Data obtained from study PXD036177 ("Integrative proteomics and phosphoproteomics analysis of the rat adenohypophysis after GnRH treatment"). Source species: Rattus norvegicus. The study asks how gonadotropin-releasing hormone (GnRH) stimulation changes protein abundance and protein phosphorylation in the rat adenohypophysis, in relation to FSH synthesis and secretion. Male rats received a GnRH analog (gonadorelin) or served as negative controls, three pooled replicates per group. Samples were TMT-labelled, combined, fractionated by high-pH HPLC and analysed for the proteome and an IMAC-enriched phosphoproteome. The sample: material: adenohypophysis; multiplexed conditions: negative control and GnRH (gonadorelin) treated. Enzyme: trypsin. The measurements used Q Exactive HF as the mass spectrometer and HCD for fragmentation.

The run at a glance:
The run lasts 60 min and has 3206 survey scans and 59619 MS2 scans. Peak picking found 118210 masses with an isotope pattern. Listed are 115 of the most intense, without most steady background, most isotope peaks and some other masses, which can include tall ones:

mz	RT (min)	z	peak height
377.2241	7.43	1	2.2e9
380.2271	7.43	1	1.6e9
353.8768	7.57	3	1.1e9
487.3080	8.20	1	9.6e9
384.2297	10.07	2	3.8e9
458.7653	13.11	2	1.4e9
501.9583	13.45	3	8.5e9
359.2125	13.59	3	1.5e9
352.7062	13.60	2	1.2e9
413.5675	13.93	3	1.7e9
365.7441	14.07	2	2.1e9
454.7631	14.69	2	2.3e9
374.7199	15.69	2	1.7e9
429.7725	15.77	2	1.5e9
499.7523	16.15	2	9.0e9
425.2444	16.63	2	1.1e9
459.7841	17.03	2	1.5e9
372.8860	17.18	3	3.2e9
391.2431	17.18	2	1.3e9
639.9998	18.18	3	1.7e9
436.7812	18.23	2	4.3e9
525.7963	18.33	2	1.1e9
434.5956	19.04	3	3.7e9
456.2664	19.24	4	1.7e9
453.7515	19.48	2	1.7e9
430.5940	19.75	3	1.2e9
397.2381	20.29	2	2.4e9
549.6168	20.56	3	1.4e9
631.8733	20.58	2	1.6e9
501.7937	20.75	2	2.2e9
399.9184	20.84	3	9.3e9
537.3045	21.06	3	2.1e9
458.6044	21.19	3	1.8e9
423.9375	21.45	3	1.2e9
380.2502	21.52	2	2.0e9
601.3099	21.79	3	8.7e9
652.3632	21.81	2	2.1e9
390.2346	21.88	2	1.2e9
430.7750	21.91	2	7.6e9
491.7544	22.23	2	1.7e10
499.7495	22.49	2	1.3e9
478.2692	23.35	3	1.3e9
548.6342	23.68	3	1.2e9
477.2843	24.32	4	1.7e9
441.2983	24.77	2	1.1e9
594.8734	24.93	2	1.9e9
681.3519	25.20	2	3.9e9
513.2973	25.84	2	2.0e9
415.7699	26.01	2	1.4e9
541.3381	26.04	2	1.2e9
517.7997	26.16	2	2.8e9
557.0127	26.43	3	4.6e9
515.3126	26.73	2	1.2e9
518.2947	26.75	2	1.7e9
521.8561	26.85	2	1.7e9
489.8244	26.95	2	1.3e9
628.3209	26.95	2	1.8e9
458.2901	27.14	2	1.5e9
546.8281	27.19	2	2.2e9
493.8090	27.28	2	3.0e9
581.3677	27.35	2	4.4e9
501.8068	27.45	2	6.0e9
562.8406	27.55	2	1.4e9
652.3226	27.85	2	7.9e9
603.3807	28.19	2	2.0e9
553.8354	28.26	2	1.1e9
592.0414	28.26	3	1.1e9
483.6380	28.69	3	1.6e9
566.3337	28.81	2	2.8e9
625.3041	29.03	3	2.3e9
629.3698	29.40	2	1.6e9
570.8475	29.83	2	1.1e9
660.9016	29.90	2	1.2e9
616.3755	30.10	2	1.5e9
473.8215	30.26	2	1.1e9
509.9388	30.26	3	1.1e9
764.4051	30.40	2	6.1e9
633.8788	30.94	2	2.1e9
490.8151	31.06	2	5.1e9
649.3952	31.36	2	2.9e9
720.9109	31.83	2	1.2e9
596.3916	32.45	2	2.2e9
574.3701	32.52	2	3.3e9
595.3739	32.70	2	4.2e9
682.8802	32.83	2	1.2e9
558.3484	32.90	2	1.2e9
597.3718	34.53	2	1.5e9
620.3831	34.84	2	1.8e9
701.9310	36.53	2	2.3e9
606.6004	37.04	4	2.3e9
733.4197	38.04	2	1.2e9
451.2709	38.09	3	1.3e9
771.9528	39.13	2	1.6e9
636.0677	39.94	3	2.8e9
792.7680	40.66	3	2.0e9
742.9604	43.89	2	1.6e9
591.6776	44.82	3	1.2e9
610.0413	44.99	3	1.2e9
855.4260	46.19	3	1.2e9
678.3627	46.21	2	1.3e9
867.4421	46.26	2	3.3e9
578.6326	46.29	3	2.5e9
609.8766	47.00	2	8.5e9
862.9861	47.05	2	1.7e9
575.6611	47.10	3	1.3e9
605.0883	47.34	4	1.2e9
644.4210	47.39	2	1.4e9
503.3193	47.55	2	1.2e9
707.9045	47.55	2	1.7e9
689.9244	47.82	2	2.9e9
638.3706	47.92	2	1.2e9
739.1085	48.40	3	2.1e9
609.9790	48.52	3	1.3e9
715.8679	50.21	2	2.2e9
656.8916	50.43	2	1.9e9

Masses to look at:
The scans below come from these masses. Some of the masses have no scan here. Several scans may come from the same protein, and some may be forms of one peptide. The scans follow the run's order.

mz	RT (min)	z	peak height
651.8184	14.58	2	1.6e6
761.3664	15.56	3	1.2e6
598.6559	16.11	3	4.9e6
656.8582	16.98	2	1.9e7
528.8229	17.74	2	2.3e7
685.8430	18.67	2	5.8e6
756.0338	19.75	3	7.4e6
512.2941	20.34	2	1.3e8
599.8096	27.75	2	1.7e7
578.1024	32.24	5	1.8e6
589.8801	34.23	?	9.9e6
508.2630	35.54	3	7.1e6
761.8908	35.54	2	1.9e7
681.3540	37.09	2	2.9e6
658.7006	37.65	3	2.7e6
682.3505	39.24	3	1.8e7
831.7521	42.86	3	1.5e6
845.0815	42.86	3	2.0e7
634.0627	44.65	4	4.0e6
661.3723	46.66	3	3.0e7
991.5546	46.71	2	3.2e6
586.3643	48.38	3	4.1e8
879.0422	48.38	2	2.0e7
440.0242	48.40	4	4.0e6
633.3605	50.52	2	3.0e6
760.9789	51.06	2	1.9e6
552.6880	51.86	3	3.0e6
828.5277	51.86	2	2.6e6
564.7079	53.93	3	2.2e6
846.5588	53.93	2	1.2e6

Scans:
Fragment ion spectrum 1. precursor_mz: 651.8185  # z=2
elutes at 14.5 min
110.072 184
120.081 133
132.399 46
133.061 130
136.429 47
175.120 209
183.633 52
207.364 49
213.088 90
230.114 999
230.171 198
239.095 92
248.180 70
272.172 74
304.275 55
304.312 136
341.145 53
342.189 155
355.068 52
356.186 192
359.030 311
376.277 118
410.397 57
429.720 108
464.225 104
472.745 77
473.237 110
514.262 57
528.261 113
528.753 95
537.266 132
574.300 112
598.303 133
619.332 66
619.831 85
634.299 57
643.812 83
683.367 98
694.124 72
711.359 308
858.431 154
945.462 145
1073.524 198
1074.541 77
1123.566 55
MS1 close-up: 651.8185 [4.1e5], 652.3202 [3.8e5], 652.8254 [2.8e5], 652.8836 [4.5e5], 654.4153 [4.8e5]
Assigned peaks: y1 +N (133.061), y2 +P (230.114), b3 +(tmt)-ENT (574.300), b4 +H (711.359), b4 2+ (356.186), b5 +F (858.431), b5 2+ (429.720), b6 +S (945.462), b6 2+ (473.237), b7 +Q (1073.524), b7 2+ (537.266), y2-NH3 (213.088), y3-NH3 (341.145), b6-H2O 2+ (464.225), b7-H2O 2+ (528.261), b7-NH3 2+ (528.753), a4 (683.367), Imm-H (110.072), Imm-F (120.081), cleaved tag (230.171)
Putative peptide: (tmt)-ENTHFSQPN (0.99)
Source protein: Fragile X messenger ribonucleoprotein 1 (Fmr1, Q80WE1)

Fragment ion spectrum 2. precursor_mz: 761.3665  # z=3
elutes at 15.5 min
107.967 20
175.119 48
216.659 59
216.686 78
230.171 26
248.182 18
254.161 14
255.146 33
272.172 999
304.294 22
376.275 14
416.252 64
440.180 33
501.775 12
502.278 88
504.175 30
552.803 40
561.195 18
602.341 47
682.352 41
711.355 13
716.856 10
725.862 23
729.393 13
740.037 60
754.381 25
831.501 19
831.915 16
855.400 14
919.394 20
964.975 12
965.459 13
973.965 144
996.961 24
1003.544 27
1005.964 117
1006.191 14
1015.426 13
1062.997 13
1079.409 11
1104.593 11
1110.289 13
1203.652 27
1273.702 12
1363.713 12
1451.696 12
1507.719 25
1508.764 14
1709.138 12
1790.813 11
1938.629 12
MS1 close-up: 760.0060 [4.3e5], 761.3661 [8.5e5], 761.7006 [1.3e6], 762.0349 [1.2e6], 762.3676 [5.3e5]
Assigned peaks: y1 +R (175.119), y2 +P (272.172), y9 (919.394), y10 +C(cam) (1079.409), b3 +(tmt)-K(tmt)ED (831.501), b3 2+ (416.252), b5 +GD (1003.544), b5 2+ (502.278), b6 +T (1104.593), b6 2+ (552.803), b7 +V (1203.652), b7 2+ (602.341), b8 +C(cam) (1363.713), b8 2+ (682.352), b9 2+ +S (725.862), b10 2+ +G (754.381), b15 2+ (1005.964), y2-H2O (254.161), y2-NH3 (255.146), y9-CH4SO (855.400), y10-CH4SO (1015.426), b9-H2O 2+ (716.856), b15-H2O 2+ (996.961), parent-CH4SO 3+ (740.037), int. PGM(ox)SD (504.175), cleaved tag (230.171)
Putative peptide: (tmt)-K(tmt)EDGDTVC(cam)SGPGM(ox)SDPR (0.99)
Source protein: CLIP-associating protein 2 (Clasp2, Q99JD4)

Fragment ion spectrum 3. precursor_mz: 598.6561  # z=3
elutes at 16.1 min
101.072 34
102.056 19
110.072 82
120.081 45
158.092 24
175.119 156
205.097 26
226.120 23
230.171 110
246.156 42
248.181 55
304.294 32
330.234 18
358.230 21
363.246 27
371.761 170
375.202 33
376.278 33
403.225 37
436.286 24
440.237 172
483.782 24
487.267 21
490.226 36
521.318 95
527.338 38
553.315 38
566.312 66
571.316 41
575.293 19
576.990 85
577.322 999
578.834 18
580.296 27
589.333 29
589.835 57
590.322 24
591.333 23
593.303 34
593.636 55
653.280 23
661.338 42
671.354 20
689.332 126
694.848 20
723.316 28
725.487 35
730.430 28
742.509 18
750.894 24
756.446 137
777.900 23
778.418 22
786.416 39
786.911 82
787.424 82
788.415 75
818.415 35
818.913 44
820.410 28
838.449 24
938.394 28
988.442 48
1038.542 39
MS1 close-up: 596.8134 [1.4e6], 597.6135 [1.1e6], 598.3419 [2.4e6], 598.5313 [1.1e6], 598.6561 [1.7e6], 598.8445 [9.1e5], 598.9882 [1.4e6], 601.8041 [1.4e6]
Assigned peaks: y1 +R (175.119), y4 +PLK(tmt) (742.509), y4 2+ (371.761), y5 2+ +E (436.286), y7 2+ +M(ox)S (553.315), b4 (689.332), y1-NH3 (158.092), y4-NH3 (725.487), y4-NH3 2+ (363.246), y7-CH4SO 2+ (521.318), b7-CH4SO (988.442), a4 (661.338), parent-CH4SO 3+ (577.322), Imm-Q (101.072), Imm-E (102.056), cleaved tag (230.171)
Putative peptide: (tmt)-SQEDM(ox)SEPLK(tmt)R (0.90)
Source protein: CLIP-associating protein 2 (Clasp2, Q99JD4)

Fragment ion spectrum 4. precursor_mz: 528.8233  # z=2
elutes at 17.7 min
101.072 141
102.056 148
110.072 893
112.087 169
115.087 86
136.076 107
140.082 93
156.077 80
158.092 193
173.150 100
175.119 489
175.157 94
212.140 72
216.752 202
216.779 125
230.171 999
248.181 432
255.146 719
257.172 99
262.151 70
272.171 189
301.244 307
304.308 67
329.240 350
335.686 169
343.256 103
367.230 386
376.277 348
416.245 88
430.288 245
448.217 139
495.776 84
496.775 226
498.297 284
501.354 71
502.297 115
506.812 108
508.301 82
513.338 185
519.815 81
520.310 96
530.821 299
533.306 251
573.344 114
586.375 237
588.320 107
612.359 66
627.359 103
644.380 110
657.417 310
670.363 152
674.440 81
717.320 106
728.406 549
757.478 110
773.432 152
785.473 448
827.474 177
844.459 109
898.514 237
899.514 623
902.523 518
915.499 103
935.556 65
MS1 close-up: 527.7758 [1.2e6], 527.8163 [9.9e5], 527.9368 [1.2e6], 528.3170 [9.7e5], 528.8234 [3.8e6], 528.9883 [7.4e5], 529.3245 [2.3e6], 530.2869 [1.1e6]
Assigned peaks: y1 +R (175.119), y2 +P (272.171), y6 (627.359), y7 +T (728.406), b1 +(tmt)-V (329.240), b2 +T (430.288), b4 +VG (586.375), b5 +A (657.417), b6 +Q (785.473), y1-NH3 (158.092), y2-NH3 (255.146), a1 (301.244), a3 (501.354), a6 (757.478), parent-H2O 2+ (519.815), parent-NH3 2+ (520.310), Imm-Q (101.072), Imm-R-NH3 (112.087), cleaved tag (230.171)
Putative peptide: (tmt)-VTVGAQPR (0.98)
Source protein: ubiquitinyl hydrolase 1 (Otulin, B0BMY6)

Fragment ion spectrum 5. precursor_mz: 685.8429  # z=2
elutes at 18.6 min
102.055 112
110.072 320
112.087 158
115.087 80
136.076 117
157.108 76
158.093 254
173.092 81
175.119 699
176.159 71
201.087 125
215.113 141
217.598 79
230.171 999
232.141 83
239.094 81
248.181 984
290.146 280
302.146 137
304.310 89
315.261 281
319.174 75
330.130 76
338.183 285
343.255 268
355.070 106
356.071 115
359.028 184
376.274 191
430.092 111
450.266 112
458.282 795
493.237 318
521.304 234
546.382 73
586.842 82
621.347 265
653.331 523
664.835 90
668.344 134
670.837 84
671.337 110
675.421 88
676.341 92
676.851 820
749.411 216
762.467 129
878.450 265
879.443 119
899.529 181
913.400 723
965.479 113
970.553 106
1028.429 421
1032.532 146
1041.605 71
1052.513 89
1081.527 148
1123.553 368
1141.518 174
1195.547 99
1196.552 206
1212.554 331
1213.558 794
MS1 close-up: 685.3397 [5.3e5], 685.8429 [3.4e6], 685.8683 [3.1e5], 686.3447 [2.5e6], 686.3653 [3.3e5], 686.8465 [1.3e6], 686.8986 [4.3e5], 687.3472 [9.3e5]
Assigned peaks: y1 +R (175.119), y2 +G (232.141), y3 +S (319.174), y5 +SS (493.237), y8 +YQE (913.400), y9 +D (1028.429), b1 +(tmt)-I (343.255), b2 +D (458.282), b3 +Y (621.347), b4 +Q (749.411), b5 +E (878.450), b6 +S (965.479), b7 +S (1052.513), y1-H2O (157.108), y1-NH3 (158.093), y2-NH3 (215.113), y3-NH3 (302.146), a1 (315.261), Imm-E (102.055), Imm-R-NH3 (112.087), Imm-Y (136.076), cleaved tag (230.171)
Putative peptide: (tmt)-IDYQESSSGR (0.99)
Source protein: Centromere protein C (Cenpc, E9PSW8)

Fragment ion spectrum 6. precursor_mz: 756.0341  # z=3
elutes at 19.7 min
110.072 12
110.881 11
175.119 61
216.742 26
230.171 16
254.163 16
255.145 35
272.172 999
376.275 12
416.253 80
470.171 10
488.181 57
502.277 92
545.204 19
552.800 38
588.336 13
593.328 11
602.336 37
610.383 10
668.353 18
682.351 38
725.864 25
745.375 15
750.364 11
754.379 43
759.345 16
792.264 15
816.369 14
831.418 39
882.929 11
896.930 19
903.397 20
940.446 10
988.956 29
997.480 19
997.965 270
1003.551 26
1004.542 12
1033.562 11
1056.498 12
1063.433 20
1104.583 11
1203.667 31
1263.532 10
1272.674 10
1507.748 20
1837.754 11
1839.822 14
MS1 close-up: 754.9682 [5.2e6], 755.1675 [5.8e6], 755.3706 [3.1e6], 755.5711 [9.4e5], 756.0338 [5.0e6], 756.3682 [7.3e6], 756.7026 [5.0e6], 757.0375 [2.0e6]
Against scan 2, this peptide measures about 16.00 Da lighter. Recurring here: that scan's b6 2+, b7, b7 2+, b8 2+, b9 2+, b10 2+, y1 and y2. Shifted by that mass, divided by the ion's charge: scan 2's b15 2+ to 997.965, y9 to 903.397, y10 to 1063.433.
Assigned peaks: y1 +R (175.119), y2 +P (272.172), y7 (759.345), y8 +G (816.369), y9 +S (903.397), y10 +C(cam) (1063.433), y12 +TV (1263.532), b3 2+ +(tmt)-K(tmt)ED (416.253), b5 +GD (1003.551), b5 2+ (502.277), b6 +T (1104.583), b6 2+ (552.800), b7 +V (1203.667), b7 2+ (602.336), b8 2+ +C(cam) (682.351), b9 2+ +S (725.864), b10 +G (1507.748), b10 2+ (754.379), b12 2+ +PG (831.418), b13 2+ +M (896.930), b14 2+ +S (940.446), b15 2+ +D (997.965), y2-H2O (254.163), y2-NH3 (255.145), b7-H2O 2+ (593.328), b10-H2O 2+ (745.375), b15-H2O 2+ (988.956), parent-NH3 3+ (750.364), int. PGMSD (488.181), cleaved tag (230.171)
Putative peptide: (tmt)-K(tmt)EDGDTVC(cam)SGPGMSDPR (0.99)
Source protein: CLIP-associating protein 2 (Clasp2, Q99JD4)

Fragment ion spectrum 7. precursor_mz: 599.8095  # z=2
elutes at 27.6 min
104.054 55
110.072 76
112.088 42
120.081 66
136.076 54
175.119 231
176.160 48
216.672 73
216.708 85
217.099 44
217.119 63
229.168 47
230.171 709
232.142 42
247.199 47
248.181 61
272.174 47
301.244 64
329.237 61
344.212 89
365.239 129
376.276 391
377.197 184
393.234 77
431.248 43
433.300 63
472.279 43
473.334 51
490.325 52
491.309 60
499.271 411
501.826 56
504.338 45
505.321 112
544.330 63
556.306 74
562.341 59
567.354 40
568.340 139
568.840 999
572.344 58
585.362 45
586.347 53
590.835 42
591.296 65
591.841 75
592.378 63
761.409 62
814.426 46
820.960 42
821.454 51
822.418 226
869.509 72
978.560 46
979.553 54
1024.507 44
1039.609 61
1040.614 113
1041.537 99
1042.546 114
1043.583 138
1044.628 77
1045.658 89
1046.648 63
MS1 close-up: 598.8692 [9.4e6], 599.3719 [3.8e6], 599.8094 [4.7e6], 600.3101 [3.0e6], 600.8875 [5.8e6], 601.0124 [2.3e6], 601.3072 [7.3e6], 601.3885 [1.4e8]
Assigned peaks: y1 +R (175.119), y3 +MA (377.197), b1 +(tmt)-N (344.212), b2 +S (431.248), b3 +L (544.330), b5 +YD (822.418), b7 +MA (1024.507), parent-NH3 2+ (591.296), Imm-M (104.054), Imm-R-NH3 (112.088), Imm-Y (136.076), cleaved tag (230.171)
Putative peptide: (tmt)-NSLYDMAR (0.95)
Source protein: RNA-binding protein 4B (Rbm4b, Q64LC9)

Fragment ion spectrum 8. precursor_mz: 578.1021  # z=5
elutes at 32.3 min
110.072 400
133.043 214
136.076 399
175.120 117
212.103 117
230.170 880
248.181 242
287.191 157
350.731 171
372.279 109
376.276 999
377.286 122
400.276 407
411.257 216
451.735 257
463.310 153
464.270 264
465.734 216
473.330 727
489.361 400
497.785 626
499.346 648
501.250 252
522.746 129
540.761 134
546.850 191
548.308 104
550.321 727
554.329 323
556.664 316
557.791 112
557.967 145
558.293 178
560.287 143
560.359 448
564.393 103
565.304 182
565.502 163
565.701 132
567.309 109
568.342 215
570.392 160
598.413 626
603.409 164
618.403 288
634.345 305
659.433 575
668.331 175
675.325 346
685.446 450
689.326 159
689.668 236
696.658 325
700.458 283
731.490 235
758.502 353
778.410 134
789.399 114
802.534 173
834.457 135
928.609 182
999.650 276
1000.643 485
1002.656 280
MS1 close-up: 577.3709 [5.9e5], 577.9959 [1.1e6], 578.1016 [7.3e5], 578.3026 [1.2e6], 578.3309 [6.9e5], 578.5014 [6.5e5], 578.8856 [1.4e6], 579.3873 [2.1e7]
Assigned peaks: y1 +K(tmt) (376.276), y2 +I (489.361), y3 +N (603.409), y4 +P (700.458), y4 2+ (350.731), b4 2+ (497.785), b5 2+ +I (554.329), b6 2+ +C(cam) (634.345), b13 3+ (696.658), parent-CH4SO 5+ (565.304), Imm-H (110.072), Imm-C(cam) (133.043), Imm-Y (136.076), cleaved tag (230.170), parent-CH4SO 5+ isotope (565.502), parent-CH4SO 5+ 2nd isotope (565.701)
Putative peptide: (tmt)-K(tmt)YEDIC(cam)PSTHNM(ox)DVPNIK(tmt) plus a sodium ion in place of a proton (+21.982 Da), site not determined (0.35)
Source protein: Eukaryotic translation initiation factor 5A-1 (Eif5a, Q3T1J1), if the peptide is right

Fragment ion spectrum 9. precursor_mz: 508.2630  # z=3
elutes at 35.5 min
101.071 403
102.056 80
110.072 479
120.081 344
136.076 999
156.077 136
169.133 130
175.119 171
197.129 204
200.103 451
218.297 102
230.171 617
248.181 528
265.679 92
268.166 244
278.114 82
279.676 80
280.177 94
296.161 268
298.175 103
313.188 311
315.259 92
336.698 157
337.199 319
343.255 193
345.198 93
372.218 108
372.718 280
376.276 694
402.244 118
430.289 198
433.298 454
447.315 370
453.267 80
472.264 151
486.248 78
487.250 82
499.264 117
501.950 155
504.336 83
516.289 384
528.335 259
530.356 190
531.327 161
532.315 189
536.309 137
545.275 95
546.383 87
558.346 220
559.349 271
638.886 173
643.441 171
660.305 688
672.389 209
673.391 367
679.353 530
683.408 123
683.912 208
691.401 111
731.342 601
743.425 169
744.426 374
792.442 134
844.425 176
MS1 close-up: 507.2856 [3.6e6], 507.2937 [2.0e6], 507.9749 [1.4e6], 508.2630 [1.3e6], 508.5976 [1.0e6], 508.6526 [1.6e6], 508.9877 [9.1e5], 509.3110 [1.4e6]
Assigned peaks: y1 +R (175.119), y3 +LN (402.244), y4 +N (516.289), y5 +Y (679.353), y6 +L (792.442), b1 +(tmt)-D (345.198), b3 +AE (545.275), b4 +D (660.305), b5 +A (731.342), b6 +L (844.425), y4-NH3 (499.264), Imm-E (102.056), Imm-Y (136.076), cleaved tag (230.171)
Putative peptide: (tmt)-DAEDALYNLNR (0.99)
Source protein: Serine and arginine rich splicing factor 12 (Srsf12, A0A8I6A854)

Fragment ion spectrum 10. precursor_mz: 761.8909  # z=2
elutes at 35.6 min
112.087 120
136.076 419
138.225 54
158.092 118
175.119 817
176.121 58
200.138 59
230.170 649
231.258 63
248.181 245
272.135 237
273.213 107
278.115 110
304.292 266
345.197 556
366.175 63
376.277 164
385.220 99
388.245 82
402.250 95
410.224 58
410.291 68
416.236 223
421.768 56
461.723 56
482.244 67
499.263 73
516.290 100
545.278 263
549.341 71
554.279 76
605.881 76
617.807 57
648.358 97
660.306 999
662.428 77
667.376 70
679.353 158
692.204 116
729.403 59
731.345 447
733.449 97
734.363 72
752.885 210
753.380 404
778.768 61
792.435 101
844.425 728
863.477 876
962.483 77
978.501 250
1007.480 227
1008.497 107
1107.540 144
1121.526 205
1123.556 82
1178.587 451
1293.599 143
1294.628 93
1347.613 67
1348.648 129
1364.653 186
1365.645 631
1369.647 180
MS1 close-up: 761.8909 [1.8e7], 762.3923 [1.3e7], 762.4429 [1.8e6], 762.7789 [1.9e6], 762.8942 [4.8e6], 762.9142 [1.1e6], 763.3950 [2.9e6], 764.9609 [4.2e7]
Same neutral mass as scan 9, in a different charge state and at about the same time. Shared peaks include that scan's b4, b5, b6, y1, y3, y4, y5 and y6.
Assigned peaks: y1 +R (175.119), y3 +LN (402.250), y4 +N (516.290), y5 +Y (679.353), y6 +L (792.435), y7 +A (863.477), y8 +D (978.501), y9 +E (1107.540), y9 2+ (554.279), y10 +A (1178.587), b1 +(tmt)-D (345.197), b2 +A (416.236), b3 +E (545.278), b4 +D (660.306), b5 +A (731.345), b6 +L (844.425), b7 +Y (1007.480), b8 +N (1121.526), b10 +LN (1348.648), y1-NH3 (158.092), y2-NH3 (272.135), y3-NH3 (385.220), y4-NH3 (499.263), a2 (388.245), parent-H2O 2+ (752.885), parent-NH3 2+ (753.380), int. YN (278.115), Imm-R-NH3 (112.087), Imm-Y (136.076), cleaved tag (230.170), y1 isotope (176.121)
Putative peptide: (tmt)-DAEDALYNLNR (0.99)
Source protein: Serine and arginine rich splicing factor 12 (Srsf12, A0A8I6A854)

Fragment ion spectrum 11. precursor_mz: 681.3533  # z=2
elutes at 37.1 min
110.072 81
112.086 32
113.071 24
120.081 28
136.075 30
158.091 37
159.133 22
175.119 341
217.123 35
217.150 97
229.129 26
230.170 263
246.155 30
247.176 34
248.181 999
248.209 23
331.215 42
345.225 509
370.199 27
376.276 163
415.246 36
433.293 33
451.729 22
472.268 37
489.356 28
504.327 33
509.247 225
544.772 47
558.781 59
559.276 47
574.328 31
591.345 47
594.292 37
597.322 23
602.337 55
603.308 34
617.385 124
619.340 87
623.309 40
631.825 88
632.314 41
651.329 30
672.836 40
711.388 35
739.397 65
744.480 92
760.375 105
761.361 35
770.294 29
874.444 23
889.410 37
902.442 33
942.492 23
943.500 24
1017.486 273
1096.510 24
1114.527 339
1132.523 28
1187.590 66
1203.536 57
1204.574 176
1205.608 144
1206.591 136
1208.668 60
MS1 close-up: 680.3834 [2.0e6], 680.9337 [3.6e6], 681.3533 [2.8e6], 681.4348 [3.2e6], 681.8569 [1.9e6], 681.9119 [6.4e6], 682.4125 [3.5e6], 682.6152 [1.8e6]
Assigned peaks: y1 +R (175.119), y2 +A (246.155), y3 +V (345.225), y5 +YD (623.309), y6 +H (760.375), y7 +E (889.410), b4 (602.337), b5 +H (739.397), b5 2+ (370.199), b6 +Y (902.442), b6 2+ (451.729), b7 +D (1017.486), b7 2+ (509.247), b8 2+ +V (558.781), b9 +A (1187.590), b9 2+ (594.292), y1-NH3 (158.091), y2-NH3 (229.129), parent-NH3 2+ (672.836), Imm-H (110.072), Imm-R-NH3 (112.086), Imm-Y (136.075), cleaved tag (230.170)
Putative peptide: (tmt)-VGSEHYDVAR (0.99)
Source protein: ATP synthase F(1) complex catalytic subunit beta, mitochondrial (Atp5f1b, P10719)

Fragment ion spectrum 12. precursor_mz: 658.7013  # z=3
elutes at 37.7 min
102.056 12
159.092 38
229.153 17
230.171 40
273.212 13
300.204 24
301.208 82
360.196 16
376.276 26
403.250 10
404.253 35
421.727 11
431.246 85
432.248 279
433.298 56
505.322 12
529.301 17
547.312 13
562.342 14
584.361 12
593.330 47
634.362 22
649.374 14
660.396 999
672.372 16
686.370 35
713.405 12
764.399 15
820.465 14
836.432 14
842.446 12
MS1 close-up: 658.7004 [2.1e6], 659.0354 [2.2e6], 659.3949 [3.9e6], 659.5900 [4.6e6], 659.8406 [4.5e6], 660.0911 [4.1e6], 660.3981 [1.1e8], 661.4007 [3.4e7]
Assigned peaks: y1 +K(tmt) (376.276), y2 +E (505.322), y3 +E (634.362), y5 +SV (820.465), b4 (584.361), b5 +E (713.405), b6 +E (842.446), Imm-E (102.056), cleaved tag (230.171)
Putative peptide: (tmt)-TGPVEEAQLSVEEK(tmt) (0.90)
Source protein: Centromere protein C (Cenpc, E9PSW8)

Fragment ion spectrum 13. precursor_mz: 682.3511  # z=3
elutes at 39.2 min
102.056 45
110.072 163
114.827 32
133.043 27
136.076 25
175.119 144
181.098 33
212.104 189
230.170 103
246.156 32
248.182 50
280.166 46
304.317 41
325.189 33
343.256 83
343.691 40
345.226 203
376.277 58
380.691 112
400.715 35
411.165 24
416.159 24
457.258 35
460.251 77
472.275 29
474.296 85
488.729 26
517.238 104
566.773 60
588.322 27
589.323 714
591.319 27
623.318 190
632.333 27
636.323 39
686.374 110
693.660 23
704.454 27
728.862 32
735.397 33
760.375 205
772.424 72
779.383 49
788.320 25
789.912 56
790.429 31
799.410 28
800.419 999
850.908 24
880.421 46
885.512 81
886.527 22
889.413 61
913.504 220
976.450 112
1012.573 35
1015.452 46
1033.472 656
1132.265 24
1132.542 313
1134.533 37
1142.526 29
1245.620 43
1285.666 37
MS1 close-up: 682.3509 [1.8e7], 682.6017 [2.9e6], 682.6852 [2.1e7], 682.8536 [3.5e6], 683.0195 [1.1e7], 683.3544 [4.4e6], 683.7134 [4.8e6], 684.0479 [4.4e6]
Relative to scan 11, this peptide measures about 683.34 Da heavier. Shared peaks include scan 11's y1, y2, y3, y5, y6 and y7. Moved by the same mass, divided by the ion's charge: that scan's b4 to 1285.666 (b10 here), b7 2+ to 850.908 (b13 2+ here).
Assigned peaks: y1 +R (175.119), y2 +A (246.156), y3 +V (345.226), y4 +D (460.251), y5 +Y (623.318), y6 +H (760.375), y6 2+ (380.691), y7 +E (889.413), y8 +S (976.450), y8 2+ (488.729), y9 +G (1033.472), y9 2+ (517.238), y10 +V (1132.542), y10 2+ (566.773), y11 +I (1245.620), y13 2+ +PN (728.862), b1 +(tmt)-I (343.256), b2 +M (474.296), b3 +D (589.323), b4 +P (686.374), b5 +N (800.419), b6 +I (913.504), b7 +V (1012.573), b10 +GSE (1285.666), b13 2+ +HYD (850.908), y9-H2O (1015.452), a5 (772.424), a6 (885.512), int. PN (212.104), int. PNI (325.189), int. GSEH (411.165), int. HYD (416.159), Imm-E (102.056), Imm-H (110.072), Imm-Y (136.076), cleaved tag (230.170)
Putative peptide: (tmt)-IMDPNIVGSEHYDVAR (0.99)
Source protein: ATP synthase F(1) complex catalytic subunit beta, mitochondrial (Atp5f1b, P10719)

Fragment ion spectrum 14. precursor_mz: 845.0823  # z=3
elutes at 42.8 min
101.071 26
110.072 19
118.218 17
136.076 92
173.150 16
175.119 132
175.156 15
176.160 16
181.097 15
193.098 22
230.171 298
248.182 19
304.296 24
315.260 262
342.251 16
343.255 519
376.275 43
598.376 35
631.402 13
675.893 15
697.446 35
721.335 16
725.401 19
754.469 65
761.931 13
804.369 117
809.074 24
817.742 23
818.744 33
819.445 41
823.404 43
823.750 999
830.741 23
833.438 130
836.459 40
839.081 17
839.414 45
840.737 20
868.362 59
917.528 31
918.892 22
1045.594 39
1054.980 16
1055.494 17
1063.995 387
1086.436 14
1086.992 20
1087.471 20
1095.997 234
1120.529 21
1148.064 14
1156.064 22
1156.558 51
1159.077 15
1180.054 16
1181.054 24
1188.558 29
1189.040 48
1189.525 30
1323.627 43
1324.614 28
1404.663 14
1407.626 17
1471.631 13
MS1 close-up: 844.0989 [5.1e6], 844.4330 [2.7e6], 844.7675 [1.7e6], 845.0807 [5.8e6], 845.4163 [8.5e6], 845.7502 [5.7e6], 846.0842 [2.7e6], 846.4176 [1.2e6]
Assigned peaks: y1 +R (175.119), y6 (721.335), y7 +M(ox) (868.362), y16 2+ (918.892), y20 2+ (1095.997), b1 +(tmt)-I (343.255), b4 +PSA (598.376), b5 +V (697.446), b6 +G (754.469), b7 +Y (917.528), b8 +Q (1045.594), y7-CH4SO (804.369), y13-NH3 (1471.631), y20-CH4SO 2+ (1063.995), y20-H2O 2+ (1086.992), y20-NH3 2+ (1087.471), a1 (315.260), parent-CH4SO 3+ (823.750), parent-H2O 3+ (839.081), parent-NH3 3+ (839.414), Imm-Q (101.071), Imm-Y (136.076), cleaved tag (230.171)
Putative peptide: (tmt)-IPSAVGYQPTLATDM(ox)GTMQER + a sodium ion in place of a proton (+21.982 Da) (site open) (0.35)
Source protein: ATP synthase F(1) complex catalytic subunit beta, mitochondrial (Atp5f1b, P10719), if the peptide is right

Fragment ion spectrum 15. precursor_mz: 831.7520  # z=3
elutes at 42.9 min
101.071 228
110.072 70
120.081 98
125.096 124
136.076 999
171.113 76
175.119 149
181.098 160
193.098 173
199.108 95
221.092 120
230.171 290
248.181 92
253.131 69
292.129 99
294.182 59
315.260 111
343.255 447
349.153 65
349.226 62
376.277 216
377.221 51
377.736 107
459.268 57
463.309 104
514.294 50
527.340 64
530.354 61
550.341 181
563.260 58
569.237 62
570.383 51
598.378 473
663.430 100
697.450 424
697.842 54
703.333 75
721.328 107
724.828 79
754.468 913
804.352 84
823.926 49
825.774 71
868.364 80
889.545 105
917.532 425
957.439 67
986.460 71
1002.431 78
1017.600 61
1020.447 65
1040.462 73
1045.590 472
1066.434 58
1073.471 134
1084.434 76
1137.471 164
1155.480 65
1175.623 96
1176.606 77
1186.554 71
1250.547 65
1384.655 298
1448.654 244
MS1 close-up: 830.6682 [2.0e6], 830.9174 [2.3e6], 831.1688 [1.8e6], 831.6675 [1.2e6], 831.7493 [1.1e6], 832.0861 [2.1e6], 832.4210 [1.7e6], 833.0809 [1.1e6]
Assigned peaks: none
Putative peptide: no confident match

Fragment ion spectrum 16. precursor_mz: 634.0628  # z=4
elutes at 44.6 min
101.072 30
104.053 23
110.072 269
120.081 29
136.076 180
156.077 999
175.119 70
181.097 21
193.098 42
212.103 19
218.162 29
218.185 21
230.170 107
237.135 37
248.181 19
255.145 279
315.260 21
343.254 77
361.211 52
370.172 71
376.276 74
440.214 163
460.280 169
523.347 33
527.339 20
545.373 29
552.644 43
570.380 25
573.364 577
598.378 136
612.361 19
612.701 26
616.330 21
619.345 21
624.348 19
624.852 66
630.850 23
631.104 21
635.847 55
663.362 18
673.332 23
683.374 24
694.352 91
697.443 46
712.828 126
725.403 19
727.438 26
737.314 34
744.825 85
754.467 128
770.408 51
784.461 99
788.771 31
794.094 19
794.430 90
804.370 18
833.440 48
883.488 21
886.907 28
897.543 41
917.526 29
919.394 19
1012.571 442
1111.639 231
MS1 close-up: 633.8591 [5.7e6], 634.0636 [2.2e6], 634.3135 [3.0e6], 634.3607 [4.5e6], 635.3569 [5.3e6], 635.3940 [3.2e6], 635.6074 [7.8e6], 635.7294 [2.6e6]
Assigned peaks: y1 +R (175.119), y6 (737.314), y13 2+ (744.825), b1 +(tmt)-I (343.254), b3 +PS (527.339), b4 +A (598.378), b5 +V (697.443), b6 +G (754.467), b7 +Y (917.526), y7-CH4SO (804.370), y13-CH4SO 2+ (712.828), a1 (315.260), a4 (570.380), Imm-Q (101.072), Imm-M (104.053), Imm-Y (136.076), cleaved tag (230.170)
Putative peptide: (tmt)-IPSAVGYQPTLATDMGTM(ox)QER with a sodium ion in place of a proton (+21.982 Da); the site is not settled (0.30); else (tmt)-IPSAVGYQPTLATDM(ox)GTMQER plus a sodium ion in place of a proton (+21.982 Da), site not determined (0.10)
Source protein: ATP synthase F(1) complex catalytic subunit beta, mitochondrial (Atp5f1b, P10719), if the peptide is right

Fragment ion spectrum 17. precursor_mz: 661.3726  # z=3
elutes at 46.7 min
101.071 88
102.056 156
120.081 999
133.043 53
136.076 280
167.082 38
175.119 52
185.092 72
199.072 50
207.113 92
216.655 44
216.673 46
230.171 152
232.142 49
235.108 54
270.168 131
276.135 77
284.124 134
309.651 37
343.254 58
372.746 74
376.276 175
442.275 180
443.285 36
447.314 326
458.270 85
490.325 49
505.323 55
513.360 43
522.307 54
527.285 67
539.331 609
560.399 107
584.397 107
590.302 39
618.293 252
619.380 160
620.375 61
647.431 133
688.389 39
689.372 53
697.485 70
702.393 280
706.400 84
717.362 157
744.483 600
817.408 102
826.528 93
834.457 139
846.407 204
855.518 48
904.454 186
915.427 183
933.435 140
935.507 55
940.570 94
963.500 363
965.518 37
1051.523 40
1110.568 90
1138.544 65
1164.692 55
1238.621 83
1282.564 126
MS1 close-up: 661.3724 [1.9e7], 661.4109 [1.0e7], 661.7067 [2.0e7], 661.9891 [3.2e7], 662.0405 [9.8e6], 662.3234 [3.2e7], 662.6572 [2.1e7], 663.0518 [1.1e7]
Assigned peaks: y1 +K(tmt) (376.276), y2 +A (447.314), y3 +I (560.399), y4 +S (647.431), y5 +P (744.483), y5 2+ (372.746), b2 +(tmt)-FL (490.325), b4 +ES (706.400), b5 +Q (834.457), b6 +E (963.500), b7 +F (1110.568), b8 +Q (1238.621), y6-NH3 (855.518), b4-H2O (688.389), a6 (935.507), Imm-Q (101.071), Imm-E (102.056), Imm-F (120.081), cleaved tag (230.171)
Putative peptide: (tmt)-FLESQEFQPSIAK(tmt) (0.98)
Source protein: Serine/threonine-protein phosphatase 2A 56 kDa regulatory subunit (Ppp2r5e, A0ABK0LBC2)

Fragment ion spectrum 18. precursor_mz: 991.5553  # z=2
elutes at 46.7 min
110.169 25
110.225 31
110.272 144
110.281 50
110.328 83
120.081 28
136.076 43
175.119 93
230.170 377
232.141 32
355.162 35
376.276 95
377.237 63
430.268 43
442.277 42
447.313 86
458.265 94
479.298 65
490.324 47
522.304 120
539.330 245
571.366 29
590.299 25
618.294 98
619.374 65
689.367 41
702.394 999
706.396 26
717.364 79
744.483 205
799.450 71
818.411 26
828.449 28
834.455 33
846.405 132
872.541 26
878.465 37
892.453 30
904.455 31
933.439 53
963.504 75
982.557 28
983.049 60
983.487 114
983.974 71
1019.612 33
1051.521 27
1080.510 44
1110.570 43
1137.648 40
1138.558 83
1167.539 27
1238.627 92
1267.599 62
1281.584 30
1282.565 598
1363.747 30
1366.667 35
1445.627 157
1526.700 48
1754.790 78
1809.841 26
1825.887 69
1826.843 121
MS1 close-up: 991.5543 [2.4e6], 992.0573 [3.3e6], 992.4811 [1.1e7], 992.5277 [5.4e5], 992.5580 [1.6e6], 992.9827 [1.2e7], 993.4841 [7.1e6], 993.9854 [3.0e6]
Same neutral mass as scan 17, at another charge and at about the same time. Shared peaks include scan 17's b4, b5, b6, b7, b8, y1, y2 and y5.
Assigned peaks: y1 +K(tmt) (376.276), y2 +A (447.313), y5 +PSI (744.483), y6 +Q (872.541), y7 +F (1019.612), y10 +SQE (1363.747), b1 +(tmt)-F (377.237), b2 +L (490.324), b3 +E (619.374), b4 +S (706.396), b5 +Q (834.455), b6 +E (963.504), b7 +F (1110.570), b8 +Q (1238.627), parent-H2O 2+ (982.557), parent-NH3 2+ (983.049), Imm-F (120.081), cleaved tag (230.170)
Putative peptide: (tmt)-FLESQEFQPSIAK(tmt) (0.99)
Source protein: Serine/threonine-protein phosphatase 2A 56 kDa regulatory subunit (Ppp2r5e, A0ABK0LBC2)

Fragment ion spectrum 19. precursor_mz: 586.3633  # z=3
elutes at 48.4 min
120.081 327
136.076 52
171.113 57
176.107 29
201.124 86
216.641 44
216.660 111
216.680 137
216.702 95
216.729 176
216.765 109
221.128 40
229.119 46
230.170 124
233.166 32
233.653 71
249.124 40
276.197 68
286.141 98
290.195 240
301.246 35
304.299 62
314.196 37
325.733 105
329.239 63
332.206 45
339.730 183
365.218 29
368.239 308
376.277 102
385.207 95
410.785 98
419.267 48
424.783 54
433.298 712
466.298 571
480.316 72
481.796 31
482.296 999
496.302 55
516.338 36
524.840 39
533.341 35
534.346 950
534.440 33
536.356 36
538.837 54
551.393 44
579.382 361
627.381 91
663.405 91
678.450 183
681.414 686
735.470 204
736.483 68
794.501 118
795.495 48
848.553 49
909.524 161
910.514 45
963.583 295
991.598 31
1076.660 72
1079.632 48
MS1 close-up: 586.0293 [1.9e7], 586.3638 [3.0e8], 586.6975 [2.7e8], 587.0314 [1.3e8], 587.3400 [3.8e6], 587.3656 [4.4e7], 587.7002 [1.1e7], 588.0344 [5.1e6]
Assigned peaks: y1 +K(tmt) (376.277), y2 +G (433.298), y3 +T (534.346), y4 +F (681.414), y5 +I (794.501), y6 +D (909.524), y8 +GI (1079.632), b1 +(tmt)-V (329.239), b2 +H (466.298), b2 2+ (233.653), b3 +L (579.382), b3 2+ (290.195), b4 +V (678.450), b4 2+ (339.730), b5 +G (735.470), b5 2+ (368.239), b6 +I (848.553), b6 2+ (424.783), b7 +D (963.583), b7 2+ (482.296), b8 +I (1076.660), b8 2+ (538.837), y3-H2O (516.338), y4-H2O (663.405), y4-H2O 2+ (332.206), a1 (301.246), a3 (551.393), int. GI (171.113), int. ID-CO (201.124), int. FT-CO (221.128), int. ID (229.119), int. FT (249.124), int. GID (286.141), int. VGID (385.207), Imm-F (120.081), cleaved tag (230.170)
Putative peptide: (tmt)-VHLVGIDIFTGK(tmt) (0.99)
Source protein: Eukaryotic translation initiation factor 5A-1 (Eif5a, Q3T1J1)

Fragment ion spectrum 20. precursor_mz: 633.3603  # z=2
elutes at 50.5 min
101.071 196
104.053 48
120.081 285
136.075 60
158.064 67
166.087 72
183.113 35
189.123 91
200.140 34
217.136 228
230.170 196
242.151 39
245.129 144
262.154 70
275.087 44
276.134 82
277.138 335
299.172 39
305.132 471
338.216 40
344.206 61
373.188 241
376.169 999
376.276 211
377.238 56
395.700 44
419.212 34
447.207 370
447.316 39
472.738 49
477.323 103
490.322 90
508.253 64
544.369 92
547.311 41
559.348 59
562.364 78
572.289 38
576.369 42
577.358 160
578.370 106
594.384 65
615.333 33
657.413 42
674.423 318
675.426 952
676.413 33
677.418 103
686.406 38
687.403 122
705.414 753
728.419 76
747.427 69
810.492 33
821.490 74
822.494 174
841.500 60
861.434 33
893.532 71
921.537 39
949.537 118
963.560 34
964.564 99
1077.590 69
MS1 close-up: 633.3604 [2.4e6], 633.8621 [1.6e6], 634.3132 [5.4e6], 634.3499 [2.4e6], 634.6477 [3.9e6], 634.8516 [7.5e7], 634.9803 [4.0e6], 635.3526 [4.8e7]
Assigned peaks: y2 +VA (189.123), b1 +(tmt)-F (377.238), b2 +L (490.322), b3 +S (577.358), b4 +Q (705.414), b6 +PF (949.537), b7 +Q (1077.590), y3-H2O (299.172), b3-H2O (559.348), b4-H2O (687.403), a4 (677.418), a6 (921.537), int. QPF (373.188), Imm-Q (101.071), Imm-F (120.081), cleaved tag (230.170)
Putative peptide: (tmt)-FLSQPFQVA (0.99)
Source protein: ATP synthase F(1) complex catalytic subunit beta, mitochondrial (Atp5f1b, P10719)

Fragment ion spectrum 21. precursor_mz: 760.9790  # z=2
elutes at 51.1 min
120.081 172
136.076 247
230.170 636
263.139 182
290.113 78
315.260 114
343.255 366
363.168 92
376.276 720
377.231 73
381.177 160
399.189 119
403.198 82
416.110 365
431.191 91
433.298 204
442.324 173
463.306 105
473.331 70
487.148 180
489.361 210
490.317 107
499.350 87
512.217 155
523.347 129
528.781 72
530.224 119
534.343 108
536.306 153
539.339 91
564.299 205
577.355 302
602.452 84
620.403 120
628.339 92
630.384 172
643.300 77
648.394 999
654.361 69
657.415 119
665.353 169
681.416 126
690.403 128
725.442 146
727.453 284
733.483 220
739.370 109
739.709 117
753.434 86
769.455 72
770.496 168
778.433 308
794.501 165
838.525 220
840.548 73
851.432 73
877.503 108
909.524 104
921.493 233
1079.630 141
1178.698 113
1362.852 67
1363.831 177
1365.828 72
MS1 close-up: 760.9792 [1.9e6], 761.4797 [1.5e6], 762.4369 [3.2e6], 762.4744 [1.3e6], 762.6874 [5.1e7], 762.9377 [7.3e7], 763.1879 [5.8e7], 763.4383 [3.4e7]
Against scan 19, this peptide measures about 236.12 Da lighter. Recurring here: that scan's y1, y2, y3, y4, y5, y6 and y8. Shifted by that mass: that scan's b3 to 343.255 (b1 here), b4 to 442.324 (b2 here), b5 to 499.350 (b3 here), b7 to 727.453 (b5 here), b8 to 840.548 (b6 here).
Assigned peaks: y1 +K(tmt) (376.276), y2 +G (433.298), y3 +T (534.343), y4 +F (681.416), y5 +I (794.501), y6 +D (909.524), y8 +GI (1079.630), y9 +V (1178.698), b1 +(tmt)-L (343.255), b2 +V (442.324), b3 +G (499.350), b5 +ID (727.453), b6 +I (840.548), a1 (315.260), Imm-F (120.081), cleaved tag (230.170)
Putative peptide: (tmt)-LVGIDIFTGK(tmt) (0.99)
Source protein: Eukaryotic translation initiation factor 5A-1 (Eif5a, Q3T1J1)

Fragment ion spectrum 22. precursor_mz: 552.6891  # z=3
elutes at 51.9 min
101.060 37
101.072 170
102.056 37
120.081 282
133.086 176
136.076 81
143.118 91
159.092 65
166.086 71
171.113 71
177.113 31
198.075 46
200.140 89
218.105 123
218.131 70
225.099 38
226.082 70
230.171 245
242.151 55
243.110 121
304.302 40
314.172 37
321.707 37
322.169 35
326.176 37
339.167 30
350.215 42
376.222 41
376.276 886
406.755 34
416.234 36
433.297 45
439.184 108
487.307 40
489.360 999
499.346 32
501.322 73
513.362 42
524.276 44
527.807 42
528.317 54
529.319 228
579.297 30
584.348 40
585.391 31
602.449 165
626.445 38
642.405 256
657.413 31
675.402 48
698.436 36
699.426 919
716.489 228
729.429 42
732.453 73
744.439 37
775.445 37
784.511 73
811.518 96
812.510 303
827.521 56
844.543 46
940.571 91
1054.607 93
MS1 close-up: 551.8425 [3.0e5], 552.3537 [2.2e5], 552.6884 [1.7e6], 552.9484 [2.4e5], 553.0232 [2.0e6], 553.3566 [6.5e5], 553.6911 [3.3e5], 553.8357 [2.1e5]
Assigned peaks: y1 +K(tmt) (376.276), y2 +L (489.360), y3 +L (602.449), y4 +N (716.489), y5 +Q (844.543), b2 +(tmt)-EG (416.234), b3 +L (529.319), b4 +L (642.405), b5 +G (699.426), b6 +L (812.510), b7 +Q (940.571), b8 +N (1054.607), y5-NH3 (827.521), a3 (501.322), a6 (784.511), int. GL-CO (143.118), int. GL (171.113), int. LQ (242.151), int. QN (243.110), Imm-Q (101.072), Imm-E (102.056), cleaved tag (230.171)
Putative peptide: (tmt)-EGLLGLQNLLK(tmt) (0.99)
Source protein: CLIP-associating protein 2 (Clasp2, Q99JD4)

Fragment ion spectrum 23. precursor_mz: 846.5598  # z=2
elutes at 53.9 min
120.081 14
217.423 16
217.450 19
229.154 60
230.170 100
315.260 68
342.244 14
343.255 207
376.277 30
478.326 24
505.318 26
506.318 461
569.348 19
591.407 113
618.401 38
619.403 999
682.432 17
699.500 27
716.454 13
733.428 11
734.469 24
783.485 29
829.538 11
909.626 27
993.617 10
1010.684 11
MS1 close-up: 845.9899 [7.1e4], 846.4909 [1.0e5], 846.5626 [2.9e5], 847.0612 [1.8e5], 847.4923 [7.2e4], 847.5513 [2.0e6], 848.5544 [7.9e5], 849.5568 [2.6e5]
Assigned peaks: y1 +K(tmt) (376.277), y4 +PLL (699.500), y6 +PL (909.626), y7 +T (1010.684), b3 +(tmt)-PIE (569.348), b4 +L (682.432), b5 +T (783.485), b7 +PL (993.617), y9-NH3 2+ (618.401), cleaved tag (230.170)
Putative peptide: (tmt)-PIELTPLPLLK(tmt) (0.85)
Source protein: Serine/threonine-protein phosphatase 2A 56 kDa regulatory subunit (Ppp2r5e, A0ABK0LBC2)

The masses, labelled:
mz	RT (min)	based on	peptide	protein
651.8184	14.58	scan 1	(tmt)-ENTHFSQPN	Fmr1
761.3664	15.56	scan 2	(tmt)-K(tmt)EDGDTVC(cam)SGPGM(ox)SDPR	Clasp2
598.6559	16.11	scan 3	(tmt)-SQEDM(ox)SEPLK(tmt)R	Clasp2
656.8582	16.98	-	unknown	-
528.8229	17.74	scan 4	(tmt)-VTVGAQPR	Otulin
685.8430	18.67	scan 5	(tmt)-IDYQESSSGR	Cenpc
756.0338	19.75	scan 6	(tmt)-K(tmt)EDGDTVC(cam)SGPGMSDPR	Clasp2
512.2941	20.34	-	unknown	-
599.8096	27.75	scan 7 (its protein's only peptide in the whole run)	(tmt)-NSLYDMAR	Rbm4b (rests on one peptide)
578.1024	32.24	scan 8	(tmt)-K(tmt)YEDIC(cam)PSTHNM(ox)DVPNIK(tmt), carrying a sodium ion in place of a proton (+21.982 Da) at an undetermined site (only a guess)	Eif5a, if the peptide is right
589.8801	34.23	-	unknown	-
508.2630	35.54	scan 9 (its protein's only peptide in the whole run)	(tmt)-DAEDALYNLNR	Srsf12 (rests on one peptide)
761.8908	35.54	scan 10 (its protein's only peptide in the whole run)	(tmt)-DAEDALYNLNR	Srsf12 (rests on one peptide)
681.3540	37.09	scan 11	(tmt)-VGSEHYDVAR	Atp5f1b
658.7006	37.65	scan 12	(tmt)-TGPVEEAQLSVEEK(tmt)	Cenpc
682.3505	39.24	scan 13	(tmt)-IMDPNIVGSEHYDVAR	Atp5f1b
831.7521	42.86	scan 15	unknown	-
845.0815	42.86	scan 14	(tmt)-IPSAVGYQPTLATDM(ox)GTMQER and a sodium ion in place of a proton (+21.982 Da), position not fixed by the fragments (only a guess)	Atp5f1b, if the peptide is right
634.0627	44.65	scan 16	(tmt)-IPSAVGYQPTLATDMGTM(ox)QER, carrying a sodium ion in place of a proton (+21.982 Da) at an undetermined site (only a guess)	Atp5f1b, if the peptide is right
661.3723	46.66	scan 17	(tmt)-FLESQEFQPSIAK(tmt)	Ppp2r5e
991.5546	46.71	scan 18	(tmt)-FLESQEFQPSIAK(tmt)	Ppp2r5e
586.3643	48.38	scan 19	(tmt)-VHLVGIDIFTGK(tmt)	Eif5a
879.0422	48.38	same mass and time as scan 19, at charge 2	(tmt)-VHLVGIDIFTGK(tmt)	Eif5a
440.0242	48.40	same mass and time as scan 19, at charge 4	(tmt)-VHLVGIDIFTGK(tmt)	Eif5a
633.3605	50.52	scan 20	(tmt)-FLSQPFQVA	Atp5f1b
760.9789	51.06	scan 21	(tmt)-LVGIDIFTGK(tmt)	Eif5a
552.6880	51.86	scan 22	(tmt)-EGLLGLQNLLK(tmt)	Clasp2
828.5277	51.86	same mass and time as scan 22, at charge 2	(tmt)-EGLLGLQNLLK(tmt)	Clasp2
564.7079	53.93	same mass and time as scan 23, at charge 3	(tmt)-PIELTPLPLLK(tmt)	Ppp2r5e
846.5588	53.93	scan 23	(tmt)-PIELTPLPLLK(tmt)	Ppp2r5e

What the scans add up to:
- Scans 2, 3, 6 and 22: 3 peptides of CLIP-associating protein 2 (Clasp2, Q99JD4). These scans cover residues 665-675, 947-957 and 961-977 of its 1286 residues.
- Scans 5 and 12: 2 peptides of Centromere protein C (Cenpc, E9PSW8). These scans cover residues 349-362 and 731-740 of its 916 residues.
- Scans 11, 13 and 20: 3 peptides of ATP synthase F(1) complex catalytic subunit beta, mitochondrial (Atp5f1b, P10719). These scans cover residues 407-422 and 463-471 of its 529 residues. Scans 14 and 16 may belong here too.
- Scans 17, 18 and 23: 2 peptides of Serine/threonine-protein phosphatase 2A 56 kDa regulatory subunit (Ppp2r5e, A0ABK0LBC2). These scans cover residues 42-52 and 161-173 of its 496 residues.
- Scans 19 and 21: 2 peptides of Eukaryotic translation initiation factor 5A-1 (Eif5a, Q3T1J1). These scans cover residues 56-67 of its 154 residues. Scan 8 may belong here too.